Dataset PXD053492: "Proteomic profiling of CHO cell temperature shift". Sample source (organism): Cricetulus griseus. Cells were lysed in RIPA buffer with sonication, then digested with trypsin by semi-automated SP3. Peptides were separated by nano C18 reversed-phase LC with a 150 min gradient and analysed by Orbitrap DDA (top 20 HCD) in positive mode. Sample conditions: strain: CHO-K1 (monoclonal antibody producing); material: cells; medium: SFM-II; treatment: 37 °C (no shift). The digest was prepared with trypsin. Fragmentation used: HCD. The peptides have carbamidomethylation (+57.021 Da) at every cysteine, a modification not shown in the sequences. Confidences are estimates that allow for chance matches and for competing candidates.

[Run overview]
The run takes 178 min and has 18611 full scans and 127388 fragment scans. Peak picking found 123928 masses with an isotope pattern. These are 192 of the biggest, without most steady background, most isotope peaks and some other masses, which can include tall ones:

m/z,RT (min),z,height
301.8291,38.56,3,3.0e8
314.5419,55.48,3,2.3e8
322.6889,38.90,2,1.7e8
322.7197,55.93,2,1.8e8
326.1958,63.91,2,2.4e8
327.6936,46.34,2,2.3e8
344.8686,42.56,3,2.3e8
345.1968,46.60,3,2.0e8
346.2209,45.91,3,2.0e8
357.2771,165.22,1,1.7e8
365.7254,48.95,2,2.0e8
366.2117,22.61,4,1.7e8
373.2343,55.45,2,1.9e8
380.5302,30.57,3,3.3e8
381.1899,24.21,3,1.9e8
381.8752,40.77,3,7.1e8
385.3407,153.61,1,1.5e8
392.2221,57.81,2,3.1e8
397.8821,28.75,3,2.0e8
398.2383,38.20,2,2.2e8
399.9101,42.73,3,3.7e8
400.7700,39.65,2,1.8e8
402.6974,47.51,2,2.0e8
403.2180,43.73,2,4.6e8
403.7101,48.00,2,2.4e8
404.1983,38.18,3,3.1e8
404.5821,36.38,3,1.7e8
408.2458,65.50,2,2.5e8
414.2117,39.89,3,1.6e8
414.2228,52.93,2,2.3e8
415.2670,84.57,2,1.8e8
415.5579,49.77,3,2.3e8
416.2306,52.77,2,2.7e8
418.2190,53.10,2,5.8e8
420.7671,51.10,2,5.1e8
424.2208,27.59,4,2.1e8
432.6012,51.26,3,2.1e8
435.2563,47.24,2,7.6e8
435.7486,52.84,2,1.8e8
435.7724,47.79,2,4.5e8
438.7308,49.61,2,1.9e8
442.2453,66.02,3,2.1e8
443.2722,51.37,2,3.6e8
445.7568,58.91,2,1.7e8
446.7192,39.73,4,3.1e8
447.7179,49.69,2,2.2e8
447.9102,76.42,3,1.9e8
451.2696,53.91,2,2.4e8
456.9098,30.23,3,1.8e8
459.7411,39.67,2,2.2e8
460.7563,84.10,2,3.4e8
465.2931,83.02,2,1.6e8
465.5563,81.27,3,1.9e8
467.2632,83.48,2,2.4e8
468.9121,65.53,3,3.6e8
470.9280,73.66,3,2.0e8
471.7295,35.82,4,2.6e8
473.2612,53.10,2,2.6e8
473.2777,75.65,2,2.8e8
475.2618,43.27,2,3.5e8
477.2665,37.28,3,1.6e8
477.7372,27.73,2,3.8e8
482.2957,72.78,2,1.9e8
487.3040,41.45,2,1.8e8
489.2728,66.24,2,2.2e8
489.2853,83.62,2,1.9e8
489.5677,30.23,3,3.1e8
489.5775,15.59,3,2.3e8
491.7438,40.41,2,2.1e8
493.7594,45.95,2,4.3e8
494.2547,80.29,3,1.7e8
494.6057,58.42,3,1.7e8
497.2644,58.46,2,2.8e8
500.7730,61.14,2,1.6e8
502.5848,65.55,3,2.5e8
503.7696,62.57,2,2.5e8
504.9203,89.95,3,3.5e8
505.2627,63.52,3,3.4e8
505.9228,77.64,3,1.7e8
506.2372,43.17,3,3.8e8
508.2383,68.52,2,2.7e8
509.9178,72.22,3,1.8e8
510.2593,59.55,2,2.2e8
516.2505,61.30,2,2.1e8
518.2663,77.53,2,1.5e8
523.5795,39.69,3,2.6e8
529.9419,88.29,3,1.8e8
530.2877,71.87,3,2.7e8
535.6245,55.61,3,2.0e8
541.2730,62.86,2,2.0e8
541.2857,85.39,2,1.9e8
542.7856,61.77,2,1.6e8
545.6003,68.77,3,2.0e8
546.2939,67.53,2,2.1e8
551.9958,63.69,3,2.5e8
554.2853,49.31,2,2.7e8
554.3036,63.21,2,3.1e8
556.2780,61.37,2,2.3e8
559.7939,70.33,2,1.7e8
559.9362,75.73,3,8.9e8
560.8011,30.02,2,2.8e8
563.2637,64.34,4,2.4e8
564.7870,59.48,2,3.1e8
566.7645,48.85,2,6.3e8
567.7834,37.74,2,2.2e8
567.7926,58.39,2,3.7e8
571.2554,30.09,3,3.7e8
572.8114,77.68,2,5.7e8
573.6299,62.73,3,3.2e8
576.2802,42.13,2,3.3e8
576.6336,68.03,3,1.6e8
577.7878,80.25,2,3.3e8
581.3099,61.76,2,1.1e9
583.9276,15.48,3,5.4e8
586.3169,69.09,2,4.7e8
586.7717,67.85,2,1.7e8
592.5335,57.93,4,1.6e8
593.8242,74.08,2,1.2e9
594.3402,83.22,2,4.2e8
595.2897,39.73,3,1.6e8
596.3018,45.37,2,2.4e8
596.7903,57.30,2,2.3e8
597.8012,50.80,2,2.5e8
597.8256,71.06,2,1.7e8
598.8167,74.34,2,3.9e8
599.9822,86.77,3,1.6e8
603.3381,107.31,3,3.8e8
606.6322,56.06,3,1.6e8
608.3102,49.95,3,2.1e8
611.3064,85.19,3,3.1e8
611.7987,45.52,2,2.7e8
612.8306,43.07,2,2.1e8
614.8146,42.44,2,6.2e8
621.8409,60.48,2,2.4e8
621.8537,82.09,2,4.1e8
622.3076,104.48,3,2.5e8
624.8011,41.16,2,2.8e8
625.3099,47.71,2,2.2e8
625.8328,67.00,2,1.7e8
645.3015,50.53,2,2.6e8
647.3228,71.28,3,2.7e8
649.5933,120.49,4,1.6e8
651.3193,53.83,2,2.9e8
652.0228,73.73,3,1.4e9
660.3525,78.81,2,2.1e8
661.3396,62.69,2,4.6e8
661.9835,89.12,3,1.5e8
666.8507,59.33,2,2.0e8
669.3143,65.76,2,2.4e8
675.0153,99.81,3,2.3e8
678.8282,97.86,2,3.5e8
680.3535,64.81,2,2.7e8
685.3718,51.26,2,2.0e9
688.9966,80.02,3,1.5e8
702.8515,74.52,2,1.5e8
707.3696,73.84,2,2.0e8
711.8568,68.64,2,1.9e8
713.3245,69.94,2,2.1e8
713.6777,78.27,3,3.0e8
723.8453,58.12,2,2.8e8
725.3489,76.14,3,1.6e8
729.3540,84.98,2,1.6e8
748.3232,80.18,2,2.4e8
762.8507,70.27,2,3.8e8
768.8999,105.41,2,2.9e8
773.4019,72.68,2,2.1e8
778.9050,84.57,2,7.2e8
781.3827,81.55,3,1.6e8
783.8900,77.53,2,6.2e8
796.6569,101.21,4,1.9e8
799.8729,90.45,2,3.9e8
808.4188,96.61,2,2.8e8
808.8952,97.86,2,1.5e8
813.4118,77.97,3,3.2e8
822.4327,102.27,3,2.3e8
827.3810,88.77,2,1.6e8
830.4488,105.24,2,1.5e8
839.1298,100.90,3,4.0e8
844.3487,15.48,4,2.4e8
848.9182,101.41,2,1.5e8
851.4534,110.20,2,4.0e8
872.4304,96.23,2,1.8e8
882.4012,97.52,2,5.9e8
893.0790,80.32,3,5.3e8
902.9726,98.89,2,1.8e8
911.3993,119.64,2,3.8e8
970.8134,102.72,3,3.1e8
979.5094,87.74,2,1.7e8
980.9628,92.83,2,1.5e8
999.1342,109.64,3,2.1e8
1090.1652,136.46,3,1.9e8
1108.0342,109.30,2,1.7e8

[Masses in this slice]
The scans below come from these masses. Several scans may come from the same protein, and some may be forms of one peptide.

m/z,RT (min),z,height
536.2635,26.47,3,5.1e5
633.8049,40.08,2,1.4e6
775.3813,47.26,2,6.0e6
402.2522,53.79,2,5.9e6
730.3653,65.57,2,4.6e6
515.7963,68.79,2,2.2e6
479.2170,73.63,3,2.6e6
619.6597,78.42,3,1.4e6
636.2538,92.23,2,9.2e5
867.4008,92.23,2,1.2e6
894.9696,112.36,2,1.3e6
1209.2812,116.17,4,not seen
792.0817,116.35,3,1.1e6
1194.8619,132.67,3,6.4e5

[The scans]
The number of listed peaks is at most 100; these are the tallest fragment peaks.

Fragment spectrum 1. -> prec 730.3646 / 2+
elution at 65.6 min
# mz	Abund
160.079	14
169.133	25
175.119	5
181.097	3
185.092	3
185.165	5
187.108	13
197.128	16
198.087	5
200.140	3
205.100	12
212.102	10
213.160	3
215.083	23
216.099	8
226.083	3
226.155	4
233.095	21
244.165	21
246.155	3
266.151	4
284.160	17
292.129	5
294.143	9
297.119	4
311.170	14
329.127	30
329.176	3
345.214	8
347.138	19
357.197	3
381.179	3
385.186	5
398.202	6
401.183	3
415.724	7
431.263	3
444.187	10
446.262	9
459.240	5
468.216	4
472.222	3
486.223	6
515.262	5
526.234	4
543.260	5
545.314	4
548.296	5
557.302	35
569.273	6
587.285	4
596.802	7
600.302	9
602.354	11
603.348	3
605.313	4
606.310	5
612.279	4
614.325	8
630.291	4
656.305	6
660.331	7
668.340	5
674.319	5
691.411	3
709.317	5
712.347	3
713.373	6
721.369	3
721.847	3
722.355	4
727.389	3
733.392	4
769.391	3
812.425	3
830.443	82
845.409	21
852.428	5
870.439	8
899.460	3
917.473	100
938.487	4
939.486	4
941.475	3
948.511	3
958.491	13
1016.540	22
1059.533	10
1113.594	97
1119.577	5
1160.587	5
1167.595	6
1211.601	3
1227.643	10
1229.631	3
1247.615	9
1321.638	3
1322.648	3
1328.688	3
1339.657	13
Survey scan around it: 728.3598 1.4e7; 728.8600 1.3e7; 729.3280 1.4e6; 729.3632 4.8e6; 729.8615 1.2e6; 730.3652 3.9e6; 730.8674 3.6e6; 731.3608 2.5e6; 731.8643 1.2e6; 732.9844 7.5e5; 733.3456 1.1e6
Matched peaks:
* 244.165 = y2
* 345.214 = y3
* 446.262 = y4
* 602.354 = y6
* 733.392 = y7
* 830.443 = y8
* 415.724 = y8++
* 917.473 = y9
* 459.240 = y9++
* 1016.540 = y10
* 1113.594 = y11
* 557.302 = y11++
* 1227.643 = y12
* 614.325 = y12++
* 1328.688 = y13
* 233.095 = b2
* 347.138 = b3
* 444.187 = b4
* 543.260 = b5
* 630.291 = b6
* 226.155 = y2-H2O
* 812.425 = y8-H2O
* 899.460 = y9-H2O
* 548.296 = y11-H2O++
* 605.313 = y12-H2O++
* 215.083 = b2-H2O
* 329.127 = b3-H2O
* 526.234 = b5-NH3
* 612.279 = b6-H2O
* 205.100 = a2
* 515.262 = a5
* 721.369 = parent-H2O++
* 721.847 = parent-NH3++
* 169.133 = internal PV-CO
* 185.092 = internal SP
* 187.108 = internal VS
* 197.128 = internal PV
* 198.087 = internal TN-H2O
* 212.102 = internal NP
* 216.099 = internal TN
* 266.151 = internal PVS-H2O
* 284.160 = internal PVS
* 311.170 = internal NPV
* 398.202 = internal NPVS
* 569.273 = internal PVSPMG
* 587.285 = internal PMGVTT
* 722.355 = parent-NH3++ isotope
Candidate sequences:
* MTNPVSPMGVTTPK | very high, 99%

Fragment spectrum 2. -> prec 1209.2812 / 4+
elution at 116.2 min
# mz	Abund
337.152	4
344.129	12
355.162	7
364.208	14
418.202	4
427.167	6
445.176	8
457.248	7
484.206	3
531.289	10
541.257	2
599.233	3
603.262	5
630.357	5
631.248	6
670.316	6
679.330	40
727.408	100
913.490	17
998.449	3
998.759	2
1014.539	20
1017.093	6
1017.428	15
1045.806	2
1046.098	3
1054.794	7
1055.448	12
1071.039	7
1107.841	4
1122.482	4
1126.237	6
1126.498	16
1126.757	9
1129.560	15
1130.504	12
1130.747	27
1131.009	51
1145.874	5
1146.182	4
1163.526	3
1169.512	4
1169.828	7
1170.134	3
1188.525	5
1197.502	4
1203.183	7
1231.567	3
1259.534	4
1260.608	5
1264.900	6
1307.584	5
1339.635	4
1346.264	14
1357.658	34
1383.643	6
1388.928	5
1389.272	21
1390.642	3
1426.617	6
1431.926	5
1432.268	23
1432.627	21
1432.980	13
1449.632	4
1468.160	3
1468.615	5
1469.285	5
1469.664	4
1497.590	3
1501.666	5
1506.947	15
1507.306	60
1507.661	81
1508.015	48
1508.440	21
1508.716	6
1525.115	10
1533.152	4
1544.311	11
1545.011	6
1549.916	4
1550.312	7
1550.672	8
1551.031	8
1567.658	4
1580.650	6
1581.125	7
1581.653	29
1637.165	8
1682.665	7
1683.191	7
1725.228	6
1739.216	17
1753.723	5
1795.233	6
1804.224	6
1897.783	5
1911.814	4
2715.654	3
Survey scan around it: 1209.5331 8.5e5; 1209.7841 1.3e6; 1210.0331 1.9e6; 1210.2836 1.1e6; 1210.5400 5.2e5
Matched peaks:
* 418.202 = y3
* 531.289 = y4
* 630.357 = y5
* 727.408 = y6
* 364.208 = y6++
* 913.490 = y7
* 457.248 = y7++
* 1014.539 = y8
* 1129.560 = y9
* 1260.608 = y10
* 1357.658 = y11
* 679.330 = y11++
* 1071.039 = y18++
* 1468.160 = y24++
* 1188.525 = y29+++
* 1231.567 = y30+++
* 1307.584 = y32+++
* 1388.928 = y34+++
* 1130.504 = y37++++
* 541.257 = b5
* 670.316 = b6
* 1682.665 = b28++
* 1739.216 = b29++
* 1339.635 = y11-H2O
* 1497.590 = b13-H2O
* 1753.723 = b15-NH3
* 337.152 = internal EPQ-H2O
* 344.129 = internal PMD
* 355.162 = internal EPQ
* 445.176 = internal PMDT
* 484.206 = internal EPQE
* 599.233 = internal PQEED
* 631.248 = internal PMDTW
* 1130.747 = y37++++ isotope
* 1389.272 = y34+++ isotope
Candidate sequences:
* SVEPQEEDEVEEDRVEEEYEEDRWEAAGLPMDTWPVLQDR | high, 90%

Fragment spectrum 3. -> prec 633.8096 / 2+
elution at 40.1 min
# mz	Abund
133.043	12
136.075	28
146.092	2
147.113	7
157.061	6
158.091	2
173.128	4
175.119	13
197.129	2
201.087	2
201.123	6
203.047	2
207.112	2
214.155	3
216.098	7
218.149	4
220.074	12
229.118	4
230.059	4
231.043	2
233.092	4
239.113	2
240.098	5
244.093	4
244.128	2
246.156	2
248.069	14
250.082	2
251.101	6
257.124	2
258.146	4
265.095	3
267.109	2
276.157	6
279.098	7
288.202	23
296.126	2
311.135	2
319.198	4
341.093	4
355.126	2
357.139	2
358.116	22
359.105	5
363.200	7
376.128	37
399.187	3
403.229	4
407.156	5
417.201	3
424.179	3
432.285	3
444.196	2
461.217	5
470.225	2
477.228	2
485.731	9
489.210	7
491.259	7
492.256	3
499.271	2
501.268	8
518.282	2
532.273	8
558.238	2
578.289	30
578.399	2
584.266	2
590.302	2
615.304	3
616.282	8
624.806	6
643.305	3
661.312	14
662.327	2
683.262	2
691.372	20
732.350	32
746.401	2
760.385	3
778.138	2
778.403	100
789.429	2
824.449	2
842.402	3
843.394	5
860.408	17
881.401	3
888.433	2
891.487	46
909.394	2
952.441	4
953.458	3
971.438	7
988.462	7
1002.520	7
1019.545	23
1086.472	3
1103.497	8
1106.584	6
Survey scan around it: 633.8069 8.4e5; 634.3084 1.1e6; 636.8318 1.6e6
Matched peaks:
* 175.119 = y1
* 363.200 = y3
* 491.259 = y4
* 578.289 = y5
* 691.372 = y6
* 778.403 = y7
* 891.487 = y8
* 1019.545 = y9
* 1106.584 = y10
* 248.069 = b2
* 376.128 = b3
* 489.210 = b4
* 158.091 = y1-NH3
* 1002.520 = y9-NH3
* 501.268 = y9-H2O++
* 230.059 = b2-H2O
* 358.116 = b3-H2O
* 359.105 = b3-NH3
* 558.238 = b5-H2O
* 133.043 = a1
* 220.074 = a2
* 461.217 = a4
* 624.806 = parent-H2O++
* 173.128 = internal IS-CO
* 201.123 = internal IS
* 216.098 = internal SQ
Candidate sequences:
* CSQISLSQSTR | very high, 99%
Probable second peptide in the scan: YDQQAEEDLR/2 at m/z 633.78, with b2 279.098, y2 288.202, y3 403.229, b3 407.156, y4 532.273, y5 661.312, y6 732.350, y7 860.408, y8 988.462, y9 1103.497

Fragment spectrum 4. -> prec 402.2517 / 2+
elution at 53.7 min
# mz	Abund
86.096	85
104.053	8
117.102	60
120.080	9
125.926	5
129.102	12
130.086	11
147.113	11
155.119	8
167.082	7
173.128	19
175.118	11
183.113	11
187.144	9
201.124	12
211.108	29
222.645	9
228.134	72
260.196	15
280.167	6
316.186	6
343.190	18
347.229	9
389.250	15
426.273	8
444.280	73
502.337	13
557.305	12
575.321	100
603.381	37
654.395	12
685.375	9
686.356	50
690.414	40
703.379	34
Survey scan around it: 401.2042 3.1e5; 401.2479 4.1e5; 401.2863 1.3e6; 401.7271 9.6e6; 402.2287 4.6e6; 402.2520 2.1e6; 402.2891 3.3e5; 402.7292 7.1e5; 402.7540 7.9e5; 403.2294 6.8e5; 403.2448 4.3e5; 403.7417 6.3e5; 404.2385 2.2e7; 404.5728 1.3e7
Matched peaks:
* 175.118 = y1
* 389.250 = y3
* 502.337 = y4
* 603.381 = y5
* 690.414 = y6
* 201.124 = b2
* 183.113 = b2-H2O
* 173.128 = a2
* 316.186 = internal TLT
* 86.096 = imm L/I
Candidate sequences:
* LSTLTLR | high, 95%

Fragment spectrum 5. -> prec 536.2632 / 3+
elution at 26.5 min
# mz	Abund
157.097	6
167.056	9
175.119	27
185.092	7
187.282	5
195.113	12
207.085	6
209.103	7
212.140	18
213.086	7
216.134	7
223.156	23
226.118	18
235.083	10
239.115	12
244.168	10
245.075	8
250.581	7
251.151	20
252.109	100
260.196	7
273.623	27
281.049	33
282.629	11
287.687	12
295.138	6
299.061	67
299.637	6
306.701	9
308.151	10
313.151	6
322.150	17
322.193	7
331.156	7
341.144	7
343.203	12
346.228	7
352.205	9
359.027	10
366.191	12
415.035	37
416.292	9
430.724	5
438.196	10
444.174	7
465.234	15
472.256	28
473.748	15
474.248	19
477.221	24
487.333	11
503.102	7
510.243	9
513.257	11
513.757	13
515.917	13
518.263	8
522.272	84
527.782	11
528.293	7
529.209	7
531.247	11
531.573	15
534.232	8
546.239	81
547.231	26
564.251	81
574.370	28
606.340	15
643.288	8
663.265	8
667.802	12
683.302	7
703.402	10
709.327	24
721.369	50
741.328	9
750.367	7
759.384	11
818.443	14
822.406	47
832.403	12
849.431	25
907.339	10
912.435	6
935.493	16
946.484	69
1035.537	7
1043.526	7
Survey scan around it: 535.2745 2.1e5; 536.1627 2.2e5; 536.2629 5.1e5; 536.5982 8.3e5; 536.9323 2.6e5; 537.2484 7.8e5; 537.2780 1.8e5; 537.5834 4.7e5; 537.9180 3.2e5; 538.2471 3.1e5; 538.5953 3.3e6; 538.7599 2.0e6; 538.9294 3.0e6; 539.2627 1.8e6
Matched peaks:
* 260.196 = y2
* 606.340 = y6
* 721.369 = y7
* 849.431 = y8
* 946.484 = y9
* 473.748 = y9++
* 1043.526 = y10
* 522.272 = y10++
* 252.109 = b2
* 477.221 = b4
* 239.115 = b4++
* 564.251 = b5
* 282.629 = b5++
* 331.156 = b6++
* 251.151 = y5-H2O++
* 832.403 = y8-NH3
* 465.234 = y9-NH3++
* 513.257 = y10-H2O++
* 513.757 = y10-NH3++
* 235.083 = b2-NH3
* 546.239 = b5-H2O
* 547.231 = b5-NH3
* 273.623 = b5-H2O++
* 643.288 = b6-H2O
* 322.150 = b6-H2O++
* 741.328 = b7-NH3
* 157.097 = internal SP-CO
* 185.092 = internal SP
* 195.113 = internal PP
* 226.118 = internal PQ
* 295.138 = internal PQS-H2O
* 313.151 = internal PQS
* 341.144 = internal PQD
* 438.196 = internal PPQD
Candidate sequences:
* HNPQSPPQDSSATLK | very high, 99%
Probable second peptide in the scan: KM[+15.9949]EEEEDESALKR/3 at m/z 537.25, with y1 175.119, y4 487.333, y5 574.370, b5 663.265, b7 907.339

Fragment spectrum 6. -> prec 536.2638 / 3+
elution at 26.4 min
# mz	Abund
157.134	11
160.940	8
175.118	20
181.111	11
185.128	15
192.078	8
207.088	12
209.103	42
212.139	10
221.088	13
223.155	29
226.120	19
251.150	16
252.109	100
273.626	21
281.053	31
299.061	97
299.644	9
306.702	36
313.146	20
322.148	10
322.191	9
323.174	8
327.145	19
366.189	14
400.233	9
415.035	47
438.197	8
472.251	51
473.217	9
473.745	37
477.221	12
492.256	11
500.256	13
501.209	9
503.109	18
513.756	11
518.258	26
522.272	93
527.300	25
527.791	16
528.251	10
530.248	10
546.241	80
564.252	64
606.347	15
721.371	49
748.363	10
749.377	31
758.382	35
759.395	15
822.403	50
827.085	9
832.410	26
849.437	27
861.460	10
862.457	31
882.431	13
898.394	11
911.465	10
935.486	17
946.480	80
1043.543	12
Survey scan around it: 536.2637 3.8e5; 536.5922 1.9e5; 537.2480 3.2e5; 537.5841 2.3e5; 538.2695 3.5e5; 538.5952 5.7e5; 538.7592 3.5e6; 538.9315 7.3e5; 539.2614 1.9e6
Same precursor as scan 5 and at about the same time. The peaks in common include that scan's b5, y6, y7, y8, y9, y9++, y10 and y10++.
Matched peaks:
* 606.347 = y6
* 721.371 = y7
* 849.437 = y8
* 946.480 = y9
* 473.745 = y9++
* 1043.543 = y10
* 522.272 = y10++
* 252.109 = b2
* 477.221 = b4
* 564.252 = b5
* 832.410 = y8-NH3
* 513.756 = y10-NH3++
* 546.241 = b5-H2O
* 273.626 = b5-H2O++
* 322.148 = b6-H2O++
* 323.174 = internal PPQ
* 438.197 = internal PPQD
Candidate sequences:
* HNPQSPPQDSSATLK | very high, 99%

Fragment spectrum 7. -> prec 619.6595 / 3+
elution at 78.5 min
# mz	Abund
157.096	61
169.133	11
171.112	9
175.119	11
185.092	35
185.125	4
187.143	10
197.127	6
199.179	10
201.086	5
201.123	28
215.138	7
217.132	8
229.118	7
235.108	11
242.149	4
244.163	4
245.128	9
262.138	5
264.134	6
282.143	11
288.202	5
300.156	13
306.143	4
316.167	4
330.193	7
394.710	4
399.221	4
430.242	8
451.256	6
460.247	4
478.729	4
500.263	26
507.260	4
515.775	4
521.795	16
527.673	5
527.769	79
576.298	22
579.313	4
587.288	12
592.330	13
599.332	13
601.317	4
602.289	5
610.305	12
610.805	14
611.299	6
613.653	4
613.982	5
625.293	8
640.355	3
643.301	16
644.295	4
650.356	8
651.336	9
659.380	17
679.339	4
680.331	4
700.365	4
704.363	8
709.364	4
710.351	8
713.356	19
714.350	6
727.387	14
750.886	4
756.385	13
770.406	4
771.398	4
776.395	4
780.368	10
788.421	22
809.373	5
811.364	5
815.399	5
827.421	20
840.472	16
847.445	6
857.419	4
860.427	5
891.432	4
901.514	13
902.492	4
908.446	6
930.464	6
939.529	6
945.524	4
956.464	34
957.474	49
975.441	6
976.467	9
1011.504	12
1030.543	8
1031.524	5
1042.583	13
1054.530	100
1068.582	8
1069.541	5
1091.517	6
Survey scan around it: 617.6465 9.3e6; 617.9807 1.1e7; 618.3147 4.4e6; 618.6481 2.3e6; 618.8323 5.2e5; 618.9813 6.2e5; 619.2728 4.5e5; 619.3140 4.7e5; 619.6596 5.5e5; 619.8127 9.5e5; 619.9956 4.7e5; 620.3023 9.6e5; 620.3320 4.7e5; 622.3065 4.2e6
Matched peaks:
* 659.380 = y5
* 330.193 = y5++
* 788.421 = y6
* 394.710 = y6++
* 451.256 = y7++
* 1030.543 = y8
* 515.775 = y8++
* 643.301 = b5
* 756.385 = b6
* 827.421 = b7
* 956.464 = b8
* 1069.541 = b9
* 770.406 = y6-H2O
* 771.398 = y6-NH3
* 507.260 = y8-NH3++
* 625.293 = b5-H2O
* 613.653 = parent-H2O+++
* 613.982 = parent-NH3+++
Candidate sequences:
* LRDEELAELENELRK | high, 90%
Probable second peptide in the scan: SPPPFPGEPWK/2 at m/z 619.81, with b2 185.092, b3 282.143, y3 430.242, y6 713.356, b8 809.373, y7 860.427, y8 957.474, y9 1054.530

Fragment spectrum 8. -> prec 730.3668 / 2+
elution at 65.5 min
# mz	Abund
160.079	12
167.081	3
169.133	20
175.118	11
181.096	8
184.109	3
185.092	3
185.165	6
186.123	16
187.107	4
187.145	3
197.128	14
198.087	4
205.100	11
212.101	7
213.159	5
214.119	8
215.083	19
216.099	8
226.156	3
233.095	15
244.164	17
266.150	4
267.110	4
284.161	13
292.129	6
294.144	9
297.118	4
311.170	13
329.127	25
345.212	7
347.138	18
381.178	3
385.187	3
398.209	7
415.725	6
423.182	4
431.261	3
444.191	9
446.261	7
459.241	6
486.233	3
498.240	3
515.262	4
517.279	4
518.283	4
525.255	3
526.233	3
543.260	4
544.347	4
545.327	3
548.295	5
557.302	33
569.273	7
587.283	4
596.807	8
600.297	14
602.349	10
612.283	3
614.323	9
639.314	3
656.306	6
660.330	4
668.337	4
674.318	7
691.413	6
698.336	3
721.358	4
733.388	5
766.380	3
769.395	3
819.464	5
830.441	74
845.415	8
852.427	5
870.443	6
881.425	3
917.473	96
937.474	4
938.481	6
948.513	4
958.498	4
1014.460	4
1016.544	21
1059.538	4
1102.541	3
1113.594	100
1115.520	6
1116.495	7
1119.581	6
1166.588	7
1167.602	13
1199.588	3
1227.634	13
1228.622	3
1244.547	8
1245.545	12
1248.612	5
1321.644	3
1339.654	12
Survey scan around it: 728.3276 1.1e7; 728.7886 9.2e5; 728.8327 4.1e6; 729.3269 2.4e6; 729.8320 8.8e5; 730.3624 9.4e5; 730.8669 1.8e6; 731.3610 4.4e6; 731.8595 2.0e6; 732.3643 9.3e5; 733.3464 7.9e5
Same precursor as scan 1 and at about the same time. The peaks in common include that scan's y8++, y9, y9++, y10, y11, y11++, y12 and y12++.
Matched peaks:
* 244.164 = y2
* 345.212 = y3
* 446.261 = y4
* 545.327 = y5
* 602.349 = y6
* 733.388 = y7
* 830.441 = y8
* 415.725 = y8++
* 917.473 = y9
* 459.241 = y9++
* 1016.544 = y10
* 1113.594 = y11
* 557.302 = y11++
* 1227.634 = y12
* 614.323 = y12++
* 233.095 = b2
* 347.138 = b3
* 444.191 = b4
* 543.260 = b5
* 1115.520 = b11
* 226.156 = y2-H2O
* 548.295 = y11-H2O++
* 215.083 = b2-H2O
* 329.127 = b3-H2O
* 525.255 = b5-H2O
* 526.233 = b5-NH3
* 612.283 = b6-H2O
* 205.100 = a2
* 515.262 = a5
* 721.358 = parent-H2O++
* 167.081 = internal SP-H2O
* 169.133 = internal PV-CO
* 184.109 = internal NP-CO
* 185.092 = internal SP
* 187.107 = internal VS
* 197.128 = internal PV
* 198.087 = internal TN-H2O
* 212.101 = internal NP
* 216.099 = internal TN
* 266.150 = internal PVS-H2O
* 284.161 = internal PVS
* 311.170 = internal NPV
* 385.187 = internal PMGV
* 569.273 = internal PVSPMG
* 587.283 = internal PMGVTT
Candidate sequences:
* MTNPVSPMGVTTPK | very high, 99%

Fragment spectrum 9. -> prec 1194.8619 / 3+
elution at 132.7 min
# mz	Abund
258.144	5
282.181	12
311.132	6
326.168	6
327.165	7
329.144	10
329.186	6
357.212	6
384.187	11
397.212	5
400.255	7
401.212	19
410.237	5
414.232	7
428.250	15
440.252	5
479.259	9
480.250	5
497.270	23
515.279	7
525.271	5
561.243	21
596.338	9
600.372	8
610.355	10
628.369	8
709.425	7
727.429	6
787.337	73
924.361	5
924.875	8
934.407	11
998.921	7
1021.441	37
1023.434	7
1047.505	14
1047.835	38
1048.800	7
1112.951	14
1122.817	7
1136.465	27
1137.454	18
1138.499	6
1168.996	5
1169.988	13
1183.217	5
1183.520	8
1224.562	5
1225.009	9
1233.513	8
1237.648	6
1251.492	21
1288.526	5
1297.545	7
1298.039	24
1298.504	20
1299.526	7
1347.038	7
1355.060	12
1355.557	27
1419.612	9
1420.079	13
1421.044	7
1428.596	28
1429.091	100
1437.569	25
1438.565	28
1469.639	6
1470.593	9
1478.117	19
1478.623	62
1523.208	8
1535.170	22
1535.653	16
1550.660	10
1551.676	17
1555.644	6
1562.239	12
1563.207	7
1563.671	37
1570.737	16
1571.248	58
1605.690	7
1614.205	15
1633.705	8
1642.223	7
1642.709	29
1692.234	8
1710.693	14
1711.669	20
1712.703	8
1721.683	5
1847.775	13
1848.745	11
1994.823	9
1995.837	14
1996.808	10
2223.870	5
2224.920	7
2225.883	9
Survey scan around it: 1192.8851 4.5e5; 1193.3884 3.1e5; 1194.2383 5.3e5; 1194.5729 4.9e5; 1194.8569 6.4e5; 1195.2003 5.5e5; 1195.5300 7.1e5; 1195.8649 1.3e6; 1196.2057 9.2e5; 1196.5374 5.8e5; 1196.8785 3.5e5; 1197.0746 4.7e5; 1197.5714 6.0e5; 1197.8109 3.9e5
Matched peaks:
* 401.212 = y3
* 561.243 = y4
* 787.337 = y6
* 934.407 = y7
* 1021.441 = y8
* 1136.465 = y9
* 1251.492 = y10
* 1437.569 = y11
* 1550.660 = y12
* 1710.693 = y13
* 1847.775 = y14
* 924.361 = y14++
* 1994.823 = y15
* 2223.870 = y17
* 1168.996 = y18++
* 1297.545 = y20++
* 1355.060 = y21++
* 1428.596 = y22++
* 1478.117 = y23++
* 1642.223 = y27++
* 357.212 = b4
* 515.279 = b6
* 628.369 = b7
* 727.429 = b8
* 384.187 = y3-NH3
* 1288.526 = y20-H2O++
* 1420.079 = y22-NH3++
* 1633.705 = y27-NH3++
* 282.181 = b3-H2O
* 440.252 = b5-H2O
* 497.270 = b6-H2O
* 610.355 = b7-H2O
* 709.425 = b8-H2O
* 600.372 = a7
* 258.144 = internal VGT
* 1355.557 = y21++ isotope
* 1438.565 = y11 isotope
* 1478.623 = y23++ isotope
* 1551.676 = y12 isotope
* 1995.837 = y15 isotope
Candidate sequences:
* LSVGTGLVFDEQLNDFHCLWDDSFPECPER | very high, 99%

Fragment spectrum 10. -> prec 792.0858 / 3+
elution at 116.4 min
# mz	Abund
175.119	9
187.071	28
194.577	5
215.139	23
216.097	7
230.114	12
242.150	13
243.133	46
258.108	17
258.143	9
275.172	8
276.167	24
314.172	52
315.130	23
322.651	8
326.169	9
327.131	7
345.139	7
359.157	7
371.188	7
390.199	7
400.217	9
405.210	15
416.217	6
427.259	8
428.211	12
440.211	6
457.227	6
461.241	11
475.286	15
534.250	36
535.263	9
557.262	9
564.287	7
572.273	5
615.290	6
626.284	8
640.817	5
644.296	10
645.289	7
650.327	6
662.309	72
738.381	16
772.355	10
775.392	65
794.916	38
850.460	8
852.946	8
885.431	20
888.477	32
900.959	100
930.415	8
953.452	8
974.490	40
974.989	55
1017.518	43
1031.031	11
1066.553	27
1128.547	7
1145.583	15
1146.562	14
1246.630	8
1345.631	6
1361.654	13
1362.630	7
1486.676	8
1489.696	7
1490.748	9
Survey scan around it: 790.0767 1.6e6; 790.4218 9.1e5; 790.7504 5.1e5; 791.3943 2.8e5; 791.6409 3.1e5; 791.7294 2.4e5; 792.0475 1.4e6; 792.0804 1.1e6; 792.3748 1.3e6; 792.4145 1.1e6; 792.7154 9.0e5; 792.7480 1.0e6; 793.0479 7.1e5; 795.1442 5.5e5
Matched peaks:
* 275.172 = y2
* 475.286 = y4
* 850.460 = y7
* 738.381 = y12++
* 794.916 = y13++
* 900.959 = y15++
* 974.490 = y16++
* 1031.031 = y17++
* 1066.553 = y18++
* 243.133 = b2
* 314.172 = b3
* 427.259 = b4
* 258.143 = y2-NH3
* 1361.654 = y11-NH3
* 215.139 = a2
* 326.169 = internal PDL
* 461.241 = internal EALF
* 626.284 = internal PQRED
* 974.989 = y16++ isotope
Candidate sequences:
* LEALFPDLPQREDIFDSLQK | high, 90%
Probable second peptide in the scan: DAAGLESQLQDTQELLQEETR/3 at m/z 792.04, with y1 175.119, b2 187.071, b3 258.108, y2 276.167, b4 315.130, y3 405.210, b5 428.211, y4 534.250, y5 662.309, y6 775.392, b9 885.431, y7 888.477, y8 1017.518, y9 1145.583, y10 1246.630

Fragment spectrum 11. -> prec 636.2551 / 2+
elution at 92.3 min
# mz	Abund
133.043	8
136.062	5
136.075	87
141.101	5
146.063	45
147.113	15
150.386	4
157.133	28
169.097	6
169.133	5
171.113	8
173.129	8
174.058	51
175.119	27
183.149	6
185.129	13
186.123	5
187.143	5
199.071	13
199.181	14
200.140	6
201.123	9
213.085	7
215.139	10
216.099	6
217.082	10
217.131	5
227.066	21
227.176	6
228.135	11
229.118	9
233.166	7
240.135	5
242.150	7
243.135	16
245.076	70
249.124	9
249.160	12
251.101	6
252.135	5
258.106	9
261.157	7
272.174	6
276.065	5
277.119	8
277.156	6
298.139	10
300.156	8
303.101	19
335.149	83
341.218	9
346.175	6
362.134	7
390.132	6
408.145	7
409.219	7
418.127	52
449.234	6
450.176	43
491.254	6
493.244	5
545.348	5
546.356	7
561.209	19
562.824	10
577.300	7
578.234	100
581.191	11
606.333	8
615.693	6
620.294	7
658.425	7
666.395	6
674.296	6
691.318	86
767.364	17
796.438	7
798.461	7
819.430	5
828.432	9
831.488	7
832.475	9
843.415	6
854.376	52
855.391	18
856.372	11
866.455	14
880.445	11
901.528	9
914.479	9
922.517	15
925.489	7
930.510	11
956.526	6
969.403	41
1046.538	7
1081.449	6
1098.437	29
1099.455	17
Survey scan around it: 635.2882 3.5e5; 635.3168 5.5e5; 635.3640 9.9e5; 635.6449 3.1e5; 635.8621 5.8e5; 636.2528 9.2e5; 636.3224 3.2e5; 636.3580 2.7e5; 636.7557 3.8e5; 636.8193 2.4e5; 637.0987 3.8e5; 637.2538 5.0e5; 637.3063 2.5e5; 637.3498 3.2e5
Matched peaks:
* 175.119 = y1
* 335.149 = y2
* 450.176 = y3
* 578.234 = y4
* 691.318 = y5
* 854.376 = y6
* 969.403 = y7
* 174.058 = b1
* 303.101 = b2
* 418.127 = b3
* 581.191 = b4
* 561.209 = y4-NH3
* 674.296 = y5-NH3
* 146.063 = a1
* 390.132 = a3
* 217.082 = internal ED-CO
* 227.066 = internal ED-H2O
* 242.150 = internal LQ
* 245.076 = internal ED
* 249.160 = internal YL-CO
* 276.065 = internal DC
* 277.156 = internal YL
* 133.043 = imm C(cam)
* 136.075 = imm Y
Candidate sequences:
* [+42.0106]-MEDYLQDCR | very high, 99%

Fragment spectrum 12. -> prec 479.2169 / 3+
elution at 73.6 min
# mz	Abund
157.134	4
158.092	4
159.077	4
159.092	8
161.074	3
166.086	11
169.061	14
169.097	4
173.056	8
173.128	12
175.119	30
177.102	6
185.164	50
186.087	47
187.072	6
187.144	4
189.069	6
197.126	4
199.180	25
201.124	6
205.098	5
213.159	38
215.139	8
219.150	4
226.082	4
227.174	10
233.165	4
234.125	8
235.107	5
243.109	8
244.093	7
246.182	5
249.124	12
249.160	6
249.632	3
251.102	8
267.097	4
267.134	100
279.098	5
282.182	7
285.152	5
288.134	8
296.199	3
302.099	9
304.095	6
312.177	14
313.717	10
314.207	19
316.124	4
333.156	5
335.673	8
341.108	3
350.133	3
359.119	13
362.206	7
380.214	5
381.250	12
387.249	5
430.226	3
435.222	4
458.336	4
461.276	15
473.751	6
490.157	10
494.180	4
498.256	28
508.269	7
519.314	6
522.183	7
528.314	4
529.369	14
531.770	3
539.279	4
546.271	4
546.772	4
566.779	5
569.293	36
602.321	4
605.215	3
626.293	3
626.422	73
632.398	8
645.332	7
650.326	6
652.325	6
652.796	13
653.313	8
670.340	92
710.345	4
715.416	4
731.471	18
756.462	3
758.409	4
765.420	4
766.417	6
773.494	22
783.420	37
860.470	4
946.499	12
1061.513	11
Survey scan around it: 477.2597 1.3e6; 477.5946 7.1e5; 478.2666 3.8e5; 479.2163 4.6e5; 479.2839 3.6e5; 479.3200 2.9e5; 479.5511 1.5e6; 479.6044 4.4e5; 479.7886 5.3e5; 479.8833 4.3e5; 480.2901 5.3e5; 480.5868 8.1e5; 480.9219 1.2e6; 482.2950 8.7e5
Matched peaks:
* 175.119 = y1
* 312.177 = y2
* 498.256 = y3
* 249.632 = y3++
* 569.293 = y4
* 285.152 = y4++
* 670.340 = y5
* 335.673 = y5++
* 783.420 = y6
* 473.751 = y7++
* 1061.513 = y8
* 566.779 = y9++
* 652.796 = y11++
* 189.069 = b2
* 304.095 = b3
* 490.157 = b5
* 158.092 = y1-NH3
* 652.325 = y5-H2O
* 653.313 = y5-NH3
* 765.420 = y6-H2O
* 161.074 = a2
* 244.093 = internal GDA
* 302.099 = internal DAD
* 350.133 = internal ADY
* 359.119 = internal GDAD
* 159.092 = imm W
Candidate sequences:
* MGDADYLTAWHR | very high, 99%

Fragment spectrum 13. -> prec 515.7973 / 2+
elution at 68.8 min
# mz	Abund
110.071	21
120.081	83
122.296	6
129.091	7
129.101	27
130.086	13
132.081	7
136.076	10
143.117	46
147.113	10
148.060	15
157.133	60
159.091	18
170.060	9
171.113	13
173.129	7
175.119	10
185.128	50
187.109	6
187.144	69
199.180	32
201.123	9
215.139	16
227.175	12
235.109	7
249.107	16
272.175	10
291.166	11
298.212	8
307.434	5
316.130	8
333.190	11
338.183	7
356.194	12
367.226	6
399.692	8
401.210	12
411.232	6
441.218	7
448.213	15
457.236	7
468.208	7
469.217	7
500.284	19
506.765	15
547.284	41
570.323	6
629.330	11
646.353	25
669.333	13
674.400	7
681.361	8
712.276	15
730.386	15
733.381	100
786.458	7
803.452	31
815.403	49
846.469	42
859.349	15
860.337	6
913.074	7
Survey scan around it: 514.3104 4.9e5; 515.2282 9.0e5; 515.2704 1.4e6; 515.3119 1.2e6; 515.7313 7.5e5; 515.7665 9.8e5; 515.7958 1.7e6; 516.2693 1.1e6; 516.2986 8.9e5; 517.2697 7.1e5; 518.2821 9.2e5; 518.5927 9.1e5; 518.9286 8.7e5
Matched peaks:
* 175.119 = y1
* 333.190 = y3
* 448.213 = y4
* 547.284 = y5
* 646.353 = y6
* 733.381 = y7
* 846.469 = y8
* 185.128 = b2
* 298.212 = b3
* 629.330 = y6-NH3
* 157.133 = a2
Candidate sequences:
* ALLSVVDSAR | very high, 99%

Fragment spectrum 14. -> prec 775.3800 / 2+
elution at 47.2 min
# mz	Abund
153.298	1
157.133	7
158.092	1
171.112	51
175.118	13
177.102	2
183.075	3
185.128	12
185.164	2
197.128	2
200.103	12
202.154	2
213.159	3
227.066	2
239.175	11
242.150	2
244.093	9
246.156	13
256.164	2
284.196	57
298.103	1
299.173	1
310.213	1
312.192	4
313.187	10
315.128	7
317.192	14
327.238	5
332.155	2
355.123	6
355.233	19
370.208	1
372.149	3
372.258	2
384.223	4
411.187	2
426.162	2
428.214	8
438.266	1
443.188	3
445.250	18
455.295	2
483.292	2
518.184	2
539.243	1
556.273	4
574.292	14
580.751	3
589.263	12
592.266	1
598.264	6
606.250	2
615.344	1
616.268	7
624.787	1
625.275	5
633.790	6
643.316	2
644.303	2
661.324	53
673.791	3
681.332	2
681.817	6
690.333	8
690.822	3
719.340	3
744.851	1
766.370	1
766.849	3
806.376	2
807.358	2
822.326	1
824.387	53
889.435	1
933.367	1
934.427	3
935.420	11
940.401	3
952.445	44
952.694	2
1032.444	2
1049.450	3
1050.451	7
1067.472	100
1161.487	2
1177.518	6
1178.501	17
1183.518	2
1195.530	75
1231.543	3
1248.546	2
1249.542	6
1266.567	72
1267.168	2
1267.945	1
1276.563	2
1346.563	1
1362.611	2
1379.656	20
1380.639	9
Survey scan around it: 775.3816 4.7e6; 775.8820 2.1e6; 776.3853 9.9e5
Matched peaks:
* 175.118 = y1
* 246.156 = y2
* 317.192 = y3
* 445.250 = y4
* 574.292 = y5
* 661.324 = y6
* 824.387 = y7
* 952.445 = y8
* 1067.472 = y9
* 1195.530 = y10
* 598.264 = y10++
* 1266.567 = y11
* 633.790 = y11++
* 1379.656 = y12
* 690.333 = y12++
* 171.112 = b2
* 284.196 = b3
* 355.233 = b4
* 483.292 = b5
* 889.435 = b8
* 158.092 = y1-NH3
* 643.316 = y6-H2O
* 644.303 = y6-NH3
* 806.376 = y7-H2O
* 807.358 = y7-NH3
* 934.427 = y8-H2O
* 935.420 = y8-NH3
* 1050.451 = y9-NH3
* 1177.518 = y10-H2O
* 1178.501 = y10-NH3
* 589.263 = y10-H2O++
* 1248.546 = y11-H2O
* 1249.542 = y11-NH3
* 624.787 = y11-H2O++
* 625.275 = y11-NH3++
* 681.817 = y12-NH3++
* 327.238 = a4
* 455.295 = a5
* 766.370 = parent-H2O++
* 157.133 = internal LA-CO
* 185.128 = internal LA
* 185.164 = internal VL-CO
* 200.103 = internal AQ
* 213.159 = internal VL
* 244.093 = internal QD
* 313.187 = internal LAQ
* 315.128 = internal AQD
* 372.149 = internal QDQ
* 428.214 = internal LAQD
* 443.188 = internal AQDQ
Candidate sequences:
* AVLAQDQYSEQAAR | very high, 99%

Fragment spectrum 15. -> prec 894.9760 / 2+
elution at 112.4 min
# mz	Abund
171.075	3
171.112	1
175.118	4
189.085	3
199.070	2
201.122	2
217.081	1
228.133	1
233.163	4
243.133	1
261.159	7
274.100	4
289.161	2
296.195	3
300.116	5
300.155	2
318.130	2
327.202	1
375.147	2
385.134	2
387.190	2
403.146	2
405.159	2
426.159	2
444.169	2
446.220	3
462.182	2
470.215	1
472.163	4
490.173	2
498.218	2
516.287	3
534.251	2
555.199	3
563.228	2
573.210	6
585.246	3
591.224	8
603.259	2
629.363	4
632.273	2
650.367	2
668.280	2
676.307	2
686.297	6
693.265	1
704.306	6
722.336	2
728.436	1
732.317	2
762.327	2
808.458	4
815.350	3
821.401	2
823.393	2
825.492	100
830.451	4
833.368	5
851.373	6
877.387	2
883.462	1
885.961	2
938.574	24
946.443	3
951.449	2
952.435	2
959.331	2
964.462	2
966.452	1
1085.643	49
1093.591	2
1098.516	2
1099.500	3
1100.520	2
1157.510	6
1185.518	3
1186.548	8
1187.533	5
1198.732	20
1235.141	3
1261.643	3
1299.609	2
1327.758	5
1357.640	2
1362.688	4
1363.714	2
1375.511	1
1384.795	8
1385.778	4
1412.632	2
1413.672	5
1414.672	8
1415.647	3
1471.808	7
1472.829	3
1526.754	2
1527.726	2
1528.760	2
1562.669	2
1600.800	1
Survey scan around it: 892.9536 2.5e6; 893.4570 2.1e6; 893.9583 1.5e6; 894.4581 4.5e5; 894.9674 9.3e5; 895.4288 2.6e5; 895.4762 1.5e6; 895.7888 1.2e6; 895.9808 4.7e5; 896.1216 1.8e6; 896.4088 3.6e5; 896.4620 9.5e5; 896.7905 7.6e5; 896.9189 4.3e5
Matched peaks:
* 175.118 = y1
* 289.161 = y2
* 516.287 = y4
* 629.363 = y5
* 728.436 = y6
* 825.492 = y7
* 938.574 = y8
* 1085.643 = y9
* 1198.732 = y10
* 1327.758 = y11
* 1384.795 = y12
* 1471.808 = y13
* 189.085 = b2
* 318.130 = b3
* 405.159 = b4
* 462.182 = b5
* 591.224 = b6
* 704.306 = b7
* 851.373 = b8
* 964.462 = b9
* 808.458 = y7-NH3
* 171.075 = b2-H2O
* 300.116 = b3-H2O
* 444.169 = b5-H2O
* 573.210 = b6-H2O
* 686.297 = b7-H2O
* 833.368 = b8-H2O
* 946.443 = b9-H2O
* 563.228 = a6
* 885.961 = parent-H2O++
* 199.070 = internal SE-H2O
* 217.081 = internal SE
* 228.133 = internal LN
* 233.163 = internal IF-CO
* 243.133 = internal EI
* 261.159 = internal IF
* 274.100 = internal ESG
* 300.155 = internal GEI
* 327.202 = internal VLN
* 403.146 = internal ESGE
Candidate sequences:
* TSESGEIFIPVLNINR | very high, 99%

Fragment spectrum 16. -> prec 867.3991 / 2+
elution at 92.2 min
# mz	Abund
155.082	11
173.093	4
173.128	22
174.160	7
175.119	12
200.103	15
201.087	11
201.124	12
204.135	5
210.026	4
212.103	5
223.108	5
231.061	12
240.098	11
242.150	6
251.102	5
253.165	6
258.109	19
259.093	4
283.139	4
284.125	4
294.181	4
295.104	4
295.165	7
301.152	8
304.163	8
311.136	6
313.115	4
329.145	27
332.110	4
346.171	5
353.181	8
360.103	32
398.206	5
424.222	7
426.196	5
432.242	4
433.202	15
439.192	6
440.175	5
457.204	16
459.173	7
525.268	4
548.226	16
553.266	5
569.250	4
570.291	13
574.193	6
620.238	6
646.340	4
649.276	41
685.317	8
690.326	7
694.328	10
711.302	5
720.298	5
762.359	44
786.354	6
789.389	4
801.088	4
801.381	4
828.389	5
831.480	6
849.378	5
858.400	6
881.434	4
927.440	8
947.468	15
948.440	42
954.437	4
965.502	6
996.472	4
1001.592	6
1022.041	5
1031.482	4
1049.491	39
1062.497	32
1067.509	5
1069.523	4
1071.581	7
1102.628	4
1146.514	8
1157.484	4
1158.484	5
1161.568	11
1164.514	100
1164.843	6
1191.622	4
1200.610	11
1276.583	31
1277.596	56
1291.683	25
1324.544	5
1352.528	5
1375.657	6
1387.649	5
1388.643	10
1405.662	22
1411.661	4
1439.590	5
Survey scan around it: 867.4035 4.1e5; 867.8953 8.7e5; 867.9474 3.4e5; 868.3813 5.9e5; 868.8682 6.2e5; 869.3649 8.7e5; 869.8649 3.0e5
Matched peaks:
* 175.119 = y1
* 304.163 = y2
* 433.202 = y3
* 548.226 = y4
* 649.276 = y5
* 762.359 = y6
* 948.440 = y7
* 1049.491 = y8
* 1164.514 = y9
* 1277.596 = y10
* 1405.662 = y11
* 200.103 = b3
* 329.145 = b4
* 457.204 = b5
* 570.291 = b6
* 685.317 = b7
* 786.354 = b8
* 1031.482 = y8-H2O
* 1146.514 = y9-H2O
* 1387.649 = y11-H2O
* 1388.643 = y11-NH3
* 694.328 = y11-H2O++
* 311.136 = b4-H2O
* 439.192 = b5-H2O
* 440.175 = b5-NH3
* 553.266 = b6-NH3
* 954.437 = b9-H2O
* 1067.509 = b10-H2O
* 301.152 = a4
* 858.400 = parent-H2O++
* 173.093 = internal AE-CO
* 201.087 = internal AE
* 240.098 = internal EQ-H2O
* 242.150 = internal QL
* 258.109 = internal EQ
* 259.093 = internal EE
Candidate sequences:
* AGAEQLDTWLTDEER | very high, 99%

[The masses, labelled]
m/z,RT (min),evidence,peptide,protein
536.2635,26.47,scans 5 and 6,HNPQSPPQDSSATLK,Hdac6
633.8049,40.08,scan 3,CSQISLSQSTR,Prune1
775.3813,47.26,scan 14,AVLAQDQYSEQAAR,Hdac6
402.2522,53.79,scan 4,LSTLTLR,Hdac6
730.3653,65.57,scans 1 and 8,MTNPVSPMGVTTPK,Hdac6
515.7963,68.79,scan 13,ALLSVVDSAR,Pld3
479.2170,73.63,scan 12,MGDADYLTAWHR,Hdac6
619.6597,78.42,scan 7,LRDEELAELENELRK,Tradd
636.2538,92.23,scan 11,[+42.0106]-MEDYLQDCR,Prune1
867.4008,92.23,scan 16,AGAEQLDTWLTDEER,Tradd
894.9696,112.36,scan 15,TSESGEIFIPVLNINR,Prune1
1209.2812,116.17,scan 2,SVEPQEEDEVEEDRVEEEYEEDRWEAAGLPMDTWPVLQDR,Hdac6
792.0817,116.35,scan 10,LEALFPDLPQREDIFDSLQK,Prune1
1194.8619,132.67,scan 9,LSVGTGLVFDEQLNDFHCLWDDSFPECPER,Hdac6

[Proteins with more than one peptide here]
- Scans 1, 2, 4, 5, 6, 8, 9, 12 and 14: 7 peptides of Protein deacetylase HDAC6 (Hdac6, A0A8C2LUI2). These scans cover residues 30-44, 94-123, 453-492, 722-733, 864-877, 897-910 and 990-996 of its 1148 residues.
- Scans 3, 10, 11 and 15: 4 peptides of Exopolyphosphatase PRUNE1 (Prune1, G3H2Y2). These scans cover residues 1-9, 45-60, 201-220 and 436-446 of its 452 residues.
- Scans 7 and 16: 2 peptides of Tumor necrosis factor receptor type 1-associated DEATH domain protein (Tradd, A0A061I729). These scans cover residues 120-134 and 147-161 of its 310 residues.